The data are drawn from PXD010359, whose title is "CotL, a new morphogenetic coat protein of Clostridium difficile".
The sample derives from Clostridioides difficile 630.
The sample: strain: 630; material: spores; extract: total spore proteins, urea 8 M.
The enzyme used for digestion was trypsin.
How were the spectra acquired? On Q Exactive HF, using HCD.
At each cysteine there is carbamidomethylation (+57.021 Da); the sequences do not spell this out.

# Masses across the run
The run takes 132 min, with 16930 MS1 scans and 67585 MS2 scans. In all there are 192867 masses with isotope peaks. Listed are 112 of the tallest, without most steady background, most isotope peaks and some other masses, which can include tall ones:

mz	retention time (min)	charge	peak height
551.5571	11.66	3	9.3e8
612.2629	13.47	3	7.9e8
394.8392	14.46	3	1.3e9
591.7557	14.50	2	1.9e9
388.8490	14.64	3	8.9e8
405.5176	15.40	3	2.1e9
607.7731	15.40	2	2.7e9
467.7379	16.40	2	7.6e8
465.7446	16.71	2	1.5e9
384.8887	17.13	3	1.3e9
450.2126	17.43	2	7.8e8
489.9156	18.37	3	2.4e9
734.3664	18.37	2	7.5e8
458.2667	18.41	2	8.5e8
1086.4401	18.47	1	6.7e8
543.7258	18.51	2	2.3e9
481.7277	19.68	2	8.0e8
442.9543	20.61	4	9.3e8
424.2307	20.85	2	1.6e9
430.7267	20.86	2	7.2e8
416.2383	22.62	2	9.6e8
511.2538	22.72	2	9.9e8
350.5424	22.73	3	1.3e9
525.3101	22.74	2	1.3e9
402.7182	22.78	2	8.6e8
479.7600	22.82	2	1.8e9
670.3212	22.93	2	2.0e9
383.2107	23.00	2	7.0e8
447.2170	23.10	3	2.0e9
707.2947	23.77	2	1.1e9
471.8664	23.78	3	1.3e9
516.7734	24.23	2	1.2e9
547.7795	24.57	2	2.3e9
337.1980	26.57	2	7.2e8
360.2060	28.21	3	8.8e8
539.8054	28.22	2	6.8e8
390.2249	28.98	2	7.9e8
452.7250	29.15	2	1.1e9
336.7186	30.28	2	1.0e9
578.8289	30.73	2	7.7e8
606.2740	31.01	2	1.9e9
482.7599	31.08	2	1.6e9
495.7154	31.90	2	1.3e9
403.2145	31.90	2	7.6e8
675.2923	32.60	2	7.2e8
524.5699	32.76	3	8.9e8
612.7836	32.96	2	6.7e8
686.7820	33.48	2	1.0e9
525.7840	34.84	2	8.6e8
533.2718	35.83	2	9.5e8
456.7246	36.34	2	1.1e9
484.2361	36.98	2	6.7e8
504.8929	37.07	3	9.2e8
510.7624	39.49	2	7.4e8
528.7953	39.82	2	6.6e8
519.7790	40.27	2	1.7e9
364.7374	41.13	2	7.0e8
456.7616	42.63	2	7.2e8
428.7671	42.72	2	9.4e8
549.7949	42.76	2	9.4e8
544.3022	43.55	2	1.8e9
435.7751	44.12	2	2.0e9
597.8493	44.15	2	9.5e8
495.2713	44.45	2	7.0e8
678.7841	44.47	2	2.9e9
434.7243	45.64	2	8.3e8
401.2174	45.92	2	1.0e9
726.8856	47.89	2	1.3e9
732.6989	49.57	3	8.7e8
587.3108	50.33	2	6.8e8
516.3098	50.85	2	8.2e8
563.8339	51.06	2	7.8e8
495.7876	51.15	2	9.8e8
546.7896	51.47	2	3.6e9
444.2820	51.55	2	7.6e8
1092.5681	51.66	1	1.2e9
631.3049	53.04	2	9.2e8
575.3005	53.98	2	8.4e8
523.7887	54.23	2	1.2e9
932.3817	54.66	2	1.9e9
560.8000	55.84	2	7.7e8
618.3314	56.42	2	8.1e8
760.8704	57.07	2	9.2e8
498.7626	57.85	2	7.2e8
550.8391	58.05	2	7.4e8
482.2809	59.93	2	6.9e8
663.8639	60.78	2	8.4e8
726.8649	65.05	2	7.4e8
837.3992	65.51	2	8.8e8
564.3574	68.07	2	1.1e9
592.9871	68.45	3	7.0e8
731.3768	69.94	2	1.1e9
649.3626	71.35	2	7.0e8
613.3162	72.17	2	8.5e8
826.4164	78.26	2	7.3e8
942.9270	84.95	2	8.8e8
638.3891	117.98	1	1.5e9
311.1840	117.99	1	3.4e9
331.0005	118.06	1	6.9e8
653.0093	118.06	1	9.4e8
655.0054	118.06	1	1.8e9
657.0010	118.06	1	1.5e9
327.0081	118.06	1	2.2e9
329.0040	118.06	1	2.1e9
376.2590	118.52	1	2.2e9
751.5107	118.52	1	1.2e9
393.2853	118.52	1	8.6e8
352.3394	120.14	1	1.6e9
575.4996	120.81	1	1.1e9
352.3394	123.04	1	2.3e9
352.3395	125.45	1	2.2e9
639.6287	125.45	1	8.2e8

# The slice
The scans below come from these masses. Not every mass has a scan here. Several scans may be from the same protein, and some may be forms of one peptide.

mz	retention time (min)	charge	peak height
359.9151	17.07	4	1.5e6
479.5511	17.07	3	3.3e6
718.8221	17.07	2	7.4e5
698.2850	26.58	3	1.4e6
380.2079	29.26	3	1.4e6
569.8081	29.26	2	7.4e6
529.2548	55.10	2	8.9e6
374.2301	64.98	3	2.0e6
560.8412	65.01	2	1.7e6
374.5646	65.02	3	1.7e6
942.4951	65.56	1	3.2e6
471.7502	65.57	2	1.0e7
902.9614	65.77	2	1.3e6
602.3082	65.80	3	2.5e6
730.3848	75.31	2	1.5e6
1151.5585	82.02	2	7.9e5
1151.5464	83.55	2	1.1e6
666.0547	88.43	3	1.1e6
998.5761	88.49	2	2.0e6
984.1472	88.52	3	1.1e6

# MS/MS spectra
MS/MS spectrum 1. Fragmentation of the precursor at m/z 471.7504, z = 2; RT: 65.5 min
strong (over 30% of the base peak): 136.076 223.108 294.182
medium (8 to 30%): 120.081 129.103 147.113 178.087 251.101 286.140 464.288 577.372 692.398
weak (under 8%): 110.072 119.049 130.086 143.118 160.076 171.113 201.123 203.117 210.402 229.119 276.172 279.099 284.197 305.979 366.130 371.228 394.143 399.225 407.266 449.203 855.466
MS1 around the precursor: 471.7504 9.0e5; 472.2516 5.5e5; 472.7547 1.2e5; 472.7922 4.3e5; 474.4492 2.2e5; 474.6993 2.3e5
Sequences that fit: {"SYDIGIFK": "confident, 99%"}
Fragment matches:
immonium F	120.081
y1-H2O	129.103
y1-NH3	130.086
immonium Y	136.076
internal-IG-CO	143.118
y1	147.113
internal-IG	171.113
internal-DI-CO	201.123
a2	223.108
internal-DI	229.119
b2	251.101
y2-H2O	276.172
internal-YD	279.099
internal-IGI	284.197
internal-DIG	286.140
y2	294.182
b3	366.130
internal-DIGI	399.225
y3	407.266
internal-YDIG	449.203
y4	464.288
y5	577.372
y6	692.398
y7	855.466

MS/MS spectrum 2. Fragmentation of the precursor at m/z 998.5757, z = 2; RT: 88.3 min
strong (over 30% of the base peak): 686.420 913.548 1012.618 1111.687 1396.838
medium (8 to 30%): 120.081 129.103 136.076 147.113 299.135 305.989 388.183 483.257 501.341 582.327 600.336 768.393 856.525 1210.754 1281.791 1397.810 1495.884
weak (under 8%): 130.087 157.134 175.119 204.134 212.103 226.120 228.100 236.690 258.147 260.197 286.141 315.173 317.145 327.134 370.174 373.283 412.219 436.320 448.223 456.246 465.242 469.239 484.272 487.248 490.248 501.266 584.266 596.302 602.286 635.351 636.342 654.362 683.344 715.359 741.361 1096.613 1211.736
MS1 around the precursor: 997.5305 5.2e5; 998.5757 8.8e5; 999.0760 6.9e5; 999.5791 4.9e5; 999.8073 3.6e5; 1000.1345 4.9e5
Sequences that fit: {"ALSGTAVDAVVVGGIGQGAIIK": "confident, 99%"}
Fragment matches:
y1-H2O	129.103
y1-NH3	130.087
y1	147.113
a2	157.134
internal-LSG	258.147
y2	260.197
internal-AVD	286.141
internal-SGTA	317.145
y3	373.283
b5-H2O	412.219
b6-H2O	483.257
b6	501.266
y5	501.341
b7-H2O	582.327
b7	600.336
y7	686.420
b8	715.359
b9-H2O	768.393
y9	856.525
y10	913.548
y11	1012.618
y12	1111.687
y13	1210.754
y14	1281.791
y16	1495.884

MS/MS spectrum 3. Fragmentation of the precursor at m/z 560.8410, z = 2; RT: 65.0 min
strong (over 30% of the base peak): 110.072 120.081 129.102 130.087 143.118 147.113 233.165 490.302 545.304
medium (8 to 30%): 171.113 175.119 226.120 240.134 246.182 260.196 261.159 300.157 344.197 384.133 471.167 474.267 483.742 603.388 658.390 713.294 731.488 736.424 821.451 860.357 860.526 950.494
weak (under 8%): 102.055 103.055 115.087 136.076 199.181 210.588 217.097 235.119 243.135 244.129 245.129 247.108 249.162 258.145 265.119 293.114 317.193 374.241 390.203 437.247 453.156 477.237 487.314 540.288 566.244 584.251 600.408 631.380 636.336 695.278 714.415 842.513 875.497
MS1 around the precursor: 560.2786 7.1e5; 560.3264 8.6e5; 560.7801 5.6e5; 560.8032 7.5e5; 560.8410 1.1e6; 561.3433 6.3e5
Sequences that fit: {"FIEKIPFVK": "confident, 99%"}
Fragment matches:
immonium E	102.055
immonium F	120.081
y1-H2O	129.102
y1-NH3	130.087
y1	147.113
a2	233.165
internal-EK-H2O	240.134
internal-IE	243.135
internal-PF	245.129
y2	246.182
internal-EK	258.145
b2	261.159
internal-PFV	344.197
b3	390.203
y4	490.302
y5	603.388
b5	631.380
y6	731.488
y7-H2O	842.513
y7	860.526
b7	875.497

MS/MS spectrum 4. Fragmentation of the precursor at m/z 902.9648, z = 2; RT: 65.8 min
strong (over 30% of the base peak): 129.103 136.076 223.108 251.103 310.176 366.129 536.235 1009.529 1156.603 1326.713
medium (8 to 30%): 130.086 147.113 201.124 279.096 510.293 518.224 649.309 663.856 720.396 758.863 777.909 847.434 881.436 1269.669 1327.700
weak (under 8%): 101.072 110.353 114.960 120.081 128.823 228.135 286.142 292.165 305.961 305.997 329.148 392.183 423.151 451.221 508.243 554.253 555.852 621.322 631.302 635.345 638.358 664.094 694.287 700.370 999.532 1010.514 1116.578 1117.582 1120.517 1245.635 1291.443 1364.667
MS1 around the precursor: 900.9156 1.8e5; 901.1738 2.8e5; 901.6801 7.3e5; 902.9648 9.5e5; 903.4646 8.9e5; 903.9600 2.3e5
Compared with scan 1, the neutral mass is about 862.43 Da heavier. The peaks in common include that scan's b2, b3 and y1. Shifted by that mass: that scan's y2 to 1156.603 (y9 here), y3 to 1269.669 (y10 here), y4 to 1326.713 (y11 here).
Sequences that fit: {"SYDIGIFKNEQSIYK": "fairly confident, 90%"}
Fragment matches:
immonium Q	101.072
immonium F	120.081
y1-H2O	129.103
y1-NH3	130.086
immonium Y	136.076
y1	147.113
internal-SI	201.124
a2	223.108
b2	251.103
internal-YD	279.096
internal-DIG	286.142
y2-H2O	292.165
y2	310.176
b3	366.129
internal-YDI	392.183
a5	508.243
y4	510.293
b5-H2O	518.224
b5	536.235
y5-NH3	621.322
b6-H2O	631.302
y10^2+	635.345
y5	638.358
y11^2+	663.856
y12^2+	720.396
y13^2+	777.909
y7	881.436
y8	1009.529
y9	1156.603
y10	1269.669
y11	1326.713
b12-H2O	1364.667

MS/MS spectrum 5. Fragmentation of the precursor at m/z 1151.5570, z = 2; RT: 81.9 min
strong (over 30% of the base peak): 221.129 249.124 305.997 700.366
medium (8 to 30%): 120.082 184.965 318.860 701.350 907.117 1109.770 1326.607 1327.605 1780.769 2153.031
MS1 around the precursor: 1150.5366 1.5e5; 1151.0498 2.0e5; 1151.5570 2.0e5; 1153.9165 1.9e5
Sequences that fit: {"TFINGETLVDSYNFPNNEVK with an M+1 precursor": "tentative, 55%"}
Fragment matches:
immonium F	120.082
a2	221.129
b2	249.124
y6	700.366
y11	1326.607
y11 isotope	1327.605

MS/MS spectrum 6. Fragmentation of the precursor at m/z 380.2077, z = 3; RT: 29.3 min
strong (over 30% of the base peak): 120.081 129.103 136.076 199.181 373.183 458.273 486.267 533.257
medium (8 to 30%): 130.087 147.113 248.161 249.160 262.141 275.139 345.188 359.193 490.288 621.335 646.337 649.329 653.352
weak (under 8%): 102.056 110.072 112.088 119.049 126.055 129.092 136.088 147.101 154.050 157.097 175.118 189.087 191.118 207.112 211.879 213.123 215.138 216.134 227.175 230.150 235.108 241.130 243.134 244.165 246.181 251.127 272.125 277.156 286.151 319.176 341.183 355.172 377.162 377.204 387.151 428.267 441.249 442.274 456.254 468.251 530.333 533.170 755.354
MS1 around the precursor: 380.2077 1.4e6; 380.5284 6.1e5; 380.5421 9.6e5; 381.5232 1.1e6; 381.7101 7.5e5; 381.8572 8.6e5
Sequences that fit: {"RESLYIETK": "confident, 99%"}
Fragment matches:
immonium E	102.056
immonium R-NH3	112.088
y1-H2O	129.103
y1-NH3	130.087
immonium Y	136.076
y1	147.113
internal-IE-CO	215.138
y2-H2O	230.150
internal-IE	243.134
y2	248.161
internal-LY-CO	249.160
internal-LY	277.156
b2	286.151
a3	345.188
b3-H2O	355.172
y3-H2O	359.193
b3	373.183
y3	377.204
a4	458.273
b4-H2O	468.251
b4	486.267
y4	490.288
a5	621.335
b5	649.329
y5	653.352

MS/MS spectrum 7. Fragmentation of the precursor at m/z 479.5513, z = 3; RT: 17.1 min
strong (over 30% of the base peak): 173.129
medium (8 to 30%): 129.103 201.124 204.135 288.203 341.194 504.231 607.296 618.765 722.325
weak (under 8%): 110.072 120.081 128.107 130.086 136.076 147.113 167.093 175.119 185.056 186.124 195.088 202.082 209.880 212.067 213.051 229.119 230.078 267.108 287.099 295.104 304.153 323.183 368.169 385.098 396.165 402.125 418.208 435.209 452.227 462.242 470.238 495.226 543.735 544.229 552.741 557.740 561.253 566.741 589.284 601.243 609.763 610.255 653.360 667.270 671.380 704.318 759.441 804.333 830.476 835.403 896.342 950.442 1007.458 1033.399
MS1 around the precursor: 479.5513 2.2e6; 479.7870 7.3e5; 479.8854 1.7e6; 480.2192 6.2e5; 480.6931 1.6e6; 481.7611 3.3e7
Sequences that fit: {"SLDNGDLDHEHGK": "confident, 99%"}
Fragment matches:
immonium H	110.072
y1-H2O	129.103
y1-NH3	130.086
y1	147.113
internal-HG-CO	167.093
a2	173.129
y2-H2O	186.124
internal-HG	195.088
b2	201.124
internal-DN-CO	202.082
y2	204.135
internal-LD	229.119
internal-DN	230.078
internal-HE	267.108
internal-DNG	287.099
y5^2+	304.153
y3-H2O	323.183
y3	341.194
internal-DNGD	402.125
y7^2+	418.208
y4-H2O	452.227
y4	470.238
y9-H2O^2+	495.226
y9^2+	504.231
y10-NH3^2+	552.741
y10^2+	561.253
y5-H2O	589.284
y5	607.296
y11-H2O^2+	609.763
y11-NH3^2+	610.255
y11^2+	618.765
y6-H2O	704.318
y6	722.325
y7	835.403
y8	950.442
y9	1007.458

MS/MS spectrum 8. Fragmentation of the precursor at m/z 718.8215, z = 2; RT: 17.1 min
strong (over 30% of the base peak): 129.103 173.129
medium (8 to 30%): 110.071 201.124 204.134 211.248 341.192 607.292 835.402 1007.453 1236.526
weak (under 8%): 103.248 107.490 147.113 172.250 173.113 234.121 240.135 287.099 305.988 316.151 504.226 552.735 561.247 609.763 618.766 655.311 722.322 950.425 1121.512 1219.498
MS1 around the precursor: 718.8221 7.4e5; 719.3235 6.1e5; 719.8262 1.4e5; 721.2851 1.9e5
The same neutral mass as scan 7, at another charge and at about the same time. Recurring here: scan 7's y5, y6, y7, y8, y9, y9^2+, y10^2+ and y11^2+.
Sequences that fit: {"SLDNGDLDHEHGK": "confident, 99%"}
Fragment matches:
immonium H	110.071
y1-H2O	129.103
y1	147.113
a2	173.129
b2	201.124
y2	204.134
internal-DNG	287.099
b3	316.151
y3	341.192
y9^2+	504.226
y10-NH3^2+	552.735
y10^2+	561.247
y5	607.292
y11-H2O^2+	609.763
y11^2+	618.766
y6	722.322
y7	835.402
y8	950.425
y9	1007.453
y10	1121.512
y11-NH3	1219.498
y11	1236.526

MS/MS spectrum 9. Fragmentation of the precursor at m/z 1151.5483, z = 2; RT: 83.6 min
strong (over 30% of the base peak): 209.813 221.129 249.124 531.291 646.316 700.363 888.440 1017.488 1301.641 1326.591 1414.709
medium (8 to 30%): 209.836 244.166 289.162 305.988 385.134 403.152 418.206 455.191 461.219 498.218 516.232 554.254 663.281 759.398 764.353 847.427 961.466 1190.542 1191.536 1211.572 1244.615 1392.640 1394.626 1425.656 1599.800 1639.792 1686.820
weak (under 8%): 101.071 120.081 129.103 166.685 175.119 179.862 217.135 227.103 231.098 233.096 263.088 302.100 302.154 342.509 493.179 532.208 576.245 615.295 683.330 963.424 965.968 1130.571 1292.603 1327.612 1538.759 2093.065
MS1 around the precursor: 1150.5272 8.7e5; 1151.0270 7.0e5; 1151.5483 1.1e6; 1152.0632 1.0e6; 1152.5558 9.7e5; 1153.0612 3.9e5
Sequences that fit: {"TFIN[Deamidated]GETLVDSYNFPNNEVK": "fairly confident, 90%"}
Fragment matches:
immonium F	120.081
y1-H2O	129.103
a2	221.129
b2	249.124
internal-N[Deamidated]GE	302.100
internal-PNNE	455.191
internal-PNNEV	554.254
y6-NH3	683.330
y6	700.363
b7	764.353
y7	847.427
y8	961.466
y10	1211.572
y11	1326.591
y12	1425.656
y13	1538.759
y14	1639.792

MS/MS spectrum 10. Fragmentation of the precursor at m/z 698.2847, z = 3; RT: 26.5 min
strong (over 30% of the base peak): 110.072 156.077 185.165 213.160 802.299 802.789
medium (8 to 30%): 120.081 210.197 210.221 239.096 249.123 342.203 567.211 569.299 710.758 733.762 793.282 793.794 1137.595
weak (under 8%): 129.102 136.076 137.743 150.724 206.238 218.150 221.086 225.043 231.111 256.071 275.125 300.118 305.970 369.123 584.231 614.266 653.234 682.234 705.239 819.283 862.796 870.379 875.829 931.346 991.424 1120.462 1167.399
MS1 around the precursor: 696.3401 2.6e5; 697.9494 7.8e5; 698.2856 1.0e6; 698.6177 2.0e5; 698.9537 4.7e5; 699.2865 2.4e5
Sequences that fit: {"LVEFPSDHTCSHDGCGHH with an M+1 precursor": "fairly confident, 90%"}
Fragment matches:
immonium H	110.072
immonium F	120.081
y1	156.077
a2	185.165
b2	213.160
y2-H2O	275.125
internal-PSD	300.118
b3	342.203
y5	567.211
y6	682.234
y14-H2O^2+	793.282
y14^2+	802.299
y15^2+	875.829
y16-H2O^2+	931.346
y10	1167.399

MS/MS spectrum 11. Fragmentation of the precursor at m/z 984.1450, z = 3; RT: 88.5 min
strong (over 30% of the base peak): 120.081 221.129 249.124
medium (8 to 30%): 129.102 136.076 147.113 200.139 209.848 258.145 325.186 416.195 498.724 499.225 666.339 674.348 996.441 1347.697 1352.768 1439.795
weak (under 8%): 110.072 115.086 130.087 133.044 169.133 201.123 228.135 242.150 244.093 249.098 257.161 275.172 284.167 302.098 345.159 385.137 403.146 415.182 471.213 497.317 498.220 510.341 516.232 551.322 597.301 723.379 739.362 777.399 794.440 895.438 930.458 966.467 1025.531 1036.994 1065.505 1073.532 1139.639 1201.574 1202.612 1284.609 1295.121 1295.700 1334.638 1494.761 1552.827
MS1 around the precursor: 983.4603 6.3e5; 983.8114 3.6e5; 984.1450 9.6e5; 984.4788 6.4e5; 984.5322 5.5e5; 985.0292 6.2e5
Sequences that fit: {"TFIN[Deamidated]GETLVDSYNFPNNEVKDYIQK with an M+1 precursor": "fairly confident, 85%"}
Fragment matches:
immonium F	120.081
y1-H2O	129.102
y1-NH3	130.087
immonium Y	136.076
y1	147.113
a2	221.129
internal-IQ	242.150
internal-NE	244.093
b2	249.124
y2-H2O	257.161
y2-NH3	258.145
y2	275.172
internal-N[Deamidated]GE	302.098
internal-N[Deamidated]GET	403.146
internal-IN[Deamidated]GE	415.182
y4	551.322
y5	666.339
y11^2+	674.348
y6	794.440
y17^2+	1036.994
y11	1347.697
y12	1494.761

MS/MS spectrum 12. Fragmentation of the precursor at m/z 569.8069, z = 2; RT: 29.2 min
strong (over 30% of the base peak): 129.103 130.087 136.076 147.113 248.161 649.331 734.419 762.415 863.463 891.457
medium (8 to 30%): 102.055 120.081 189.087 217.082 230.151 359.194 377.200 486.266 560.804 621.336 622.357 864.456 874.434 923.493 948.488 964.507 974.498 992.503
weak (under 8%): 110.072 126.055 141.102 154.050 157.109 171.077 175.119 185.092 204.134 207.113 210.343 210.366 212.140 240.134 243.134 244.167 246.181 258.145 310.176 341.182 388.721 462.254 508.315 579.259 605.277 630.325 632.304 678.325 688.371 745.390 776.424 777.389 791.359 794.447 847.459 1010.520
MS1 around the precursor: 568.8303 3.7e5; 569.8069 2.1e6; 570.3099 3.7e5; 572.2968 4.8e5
The same neutral mass as scan 6, in a different charge state and at about the same time. Shared peaks include scan 6's b4, b5, y1, y2 and y3.
Sequences that fit: {"RESLYIETK": "confident, 99%"}
Fragment matches:
immonium E	102.055
y1-H2O	129.103
y1-NH3	130.087
immonium Y	136.076
y1	147.113
internal-ES-CO	189.087
internal-ES	217.082
y2-H2O	230.151
internal-IE	243.134
y2	248.161
y3-H2O	359.194
y3	377.200
b4	486.266
precursor-H2O^2+	560.804
a5	621.336
b5-NH3	632.304
b5	649.331
a6	734.419
b6-NH3	745.390
b6	762.415
a7	863.463
b7-NH3	874.434
b7	891.457
y8-H2O	964.507
b8-H2O	974.498
b8	992.503

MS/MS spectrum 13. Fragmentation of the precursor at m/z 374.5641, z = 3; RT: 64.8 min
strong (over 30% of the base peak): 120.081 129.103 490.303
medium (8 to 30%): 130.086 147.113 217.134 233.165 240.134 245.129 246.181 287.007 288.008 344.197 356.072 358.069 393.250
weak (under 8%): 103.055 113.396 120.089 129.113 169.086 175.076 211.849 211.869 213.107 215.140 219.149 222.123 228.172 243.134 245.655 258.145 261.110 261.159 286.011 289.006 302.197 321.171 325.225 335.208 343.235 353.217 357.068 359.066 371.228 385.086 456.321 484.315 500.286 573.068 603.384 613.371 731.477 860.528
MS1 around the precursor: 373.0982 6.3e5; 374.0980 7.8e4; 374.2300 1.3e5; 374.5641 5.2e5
Sequences that fit: {"FIEKIPFVK with an M+1 precursor": "confident, 99%"}
Fragment matches:
immonium F	120.081
y1-H2O	129.103
y1-NH3	130.086
y1	147.113
internal-IE-CO	215.140
internal-PF-CO	217.134
y2-H2O	228.172
a2	233.165
internal-EK-H2O	240.134
internal-IE	243.134
internal-PF	245.129
y4^2+	245.655
y2	246.181
internal-EK	258.145
b2	261.159
y5^2+	302.197
internal-PFV	344.197
internal-IEK-H2O	353.217
internal-IEK	371.228
y3	393.250
internal-IEKI	484.315
y4	490.303
b4-H2O	500.286
y5	603.384
b5-H2O	613.371
y6	731.477
y7	860.528

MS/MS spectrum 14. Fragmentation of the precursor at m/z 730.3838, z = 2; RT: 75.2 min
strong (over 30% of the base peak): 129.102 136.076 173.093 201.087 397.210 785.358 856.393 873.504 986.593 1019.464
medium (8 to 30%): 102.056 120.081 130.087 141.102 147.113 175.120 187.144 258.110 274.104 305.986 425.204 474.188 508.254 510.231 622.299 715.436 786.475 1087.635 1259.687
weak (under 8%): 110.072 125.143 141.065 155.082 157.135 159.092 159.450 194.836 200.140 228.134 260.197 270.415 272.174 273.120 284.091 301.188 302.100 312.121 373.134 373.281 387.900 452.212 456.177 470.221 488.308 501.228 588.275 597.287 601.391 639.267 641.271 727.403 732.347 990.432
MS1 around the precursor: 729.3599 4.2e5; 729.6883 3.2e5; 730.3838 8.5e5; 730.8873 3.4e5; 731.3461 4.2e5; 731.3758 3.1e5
Sequences that fit: {"AEGDTISANLDLLK": "confident, 99%"}
Fragment matches:
immonium E	102.056
y1-H2O	129.102
y1-NH3	130.087
y1	147.113
a2	173.093
b2	201.087
b3	258.110
y2	260.197
internal-SAN	273.120
internal-GDT	274.104
internal-EGD	302.100
b4	373.134
y3	373.281
b5-H2O	456.177
b5	474.188
y4	488.308
y5	601.391
y6	715.436
y7	786.475
y8	873.504
y9	986.593
y10	1087.635
y12	1259.687

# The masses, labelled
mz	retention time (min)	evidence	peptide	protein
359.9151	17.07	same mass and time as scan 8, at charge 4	SLDNGDLDHEHGK	Dinitrogenase iron-molybdenum cofactor (Q186Q2)
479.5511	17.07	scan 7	SLDNGDLDHEHGK	Dinitrogenase iron-molybdenum cofactor (Q186Q2)
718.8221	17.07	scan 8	SLDNGDLDHEHGK	Dinitrogenase iron-molybdenum cofactor (Q186Q2)
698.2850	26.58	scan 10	LVEFPSDHTCSHDGCGHH with an M+1 precursor	Dinitrogenase iron-molybdenum cofactor (Q186Q2)
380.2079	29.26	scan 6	RESLYIETK	Uncharacterized protein (Q185S0)
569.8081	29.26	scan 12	RESLYIETK	Uncharacterized protein (Q185S0)
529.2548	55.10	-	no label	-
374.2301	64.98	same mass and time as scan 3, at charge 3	FIEKIPFVK	Uncharacterized protein (Q185S0)
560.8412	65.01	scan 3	FIEKIPFVK	Uncharacterized protein (Q185S0)
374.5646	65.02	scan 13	FIEKIPFVK with an M+1 precursor	Uncharacterized protein (Q185S0)
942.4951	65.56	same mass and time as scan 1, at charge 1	SYDIGIFK	Uncharacterized protein (Q185S0)
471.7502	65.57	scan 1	SYDIGIFK	Uncharacterized protein (Q185S0)
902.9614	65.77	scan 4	SYDIGIFKNEQSIYK	Uncharacterized protein (Q185S0)
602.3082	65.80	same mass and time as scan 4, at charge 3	SYDIGIFKNEQSIYK	Uncharacterized protein (Q185S0)
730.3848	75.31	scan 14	AEGDTISANLDLLK	Dinitrogenase iron-molybdenum cofactor (Q186Q2)
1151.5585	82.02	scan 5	TFINGETLVDSYNFPNNEVK with an M+1 precursor (uncertain)	Uncharacterized protein (Q185S0), if the peptide is right
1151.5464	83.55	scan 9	TFIN[Deamidated]GETLVDSYNFPNNEVK	Uncharacterized protein (Q185S0)
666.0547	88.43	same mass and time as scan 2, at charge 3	ALSGTAVDAVVVGGIGQGAIIK	Dinitrogenase iron-molybdenum cofactor (Q186Q2)
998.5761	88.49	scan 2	ALSGTAVDAVVVGGIGQGAIIK	Dinitrogenase iron-molybdenum cofactor (Q186Q2)
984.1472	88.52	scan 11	TFIN[Deamidated]GETLVDSYNFPNNEVKDYIQK with an M+1 precursor	Uncharacterized protein (Q185S0)

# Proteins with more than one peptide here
- Scans 1, 3, 4, 6, 9, 11, 12 and 13: 6 peptides of Uncharacterized protein (CD630_21330, Q185S0). These scans cover residues 13-36 and 100-133 of its 193 residues. Scan 5 may belong here too.
- Scans 2, 7, 8, 10 and 14: 4 peptides of Dinitrogenase iron-molybdenum cofactor (CD630_16930, Q186Q2). These scans cover residues 39-51, 57-78, 89-102 and 106-123 of its 123 residues.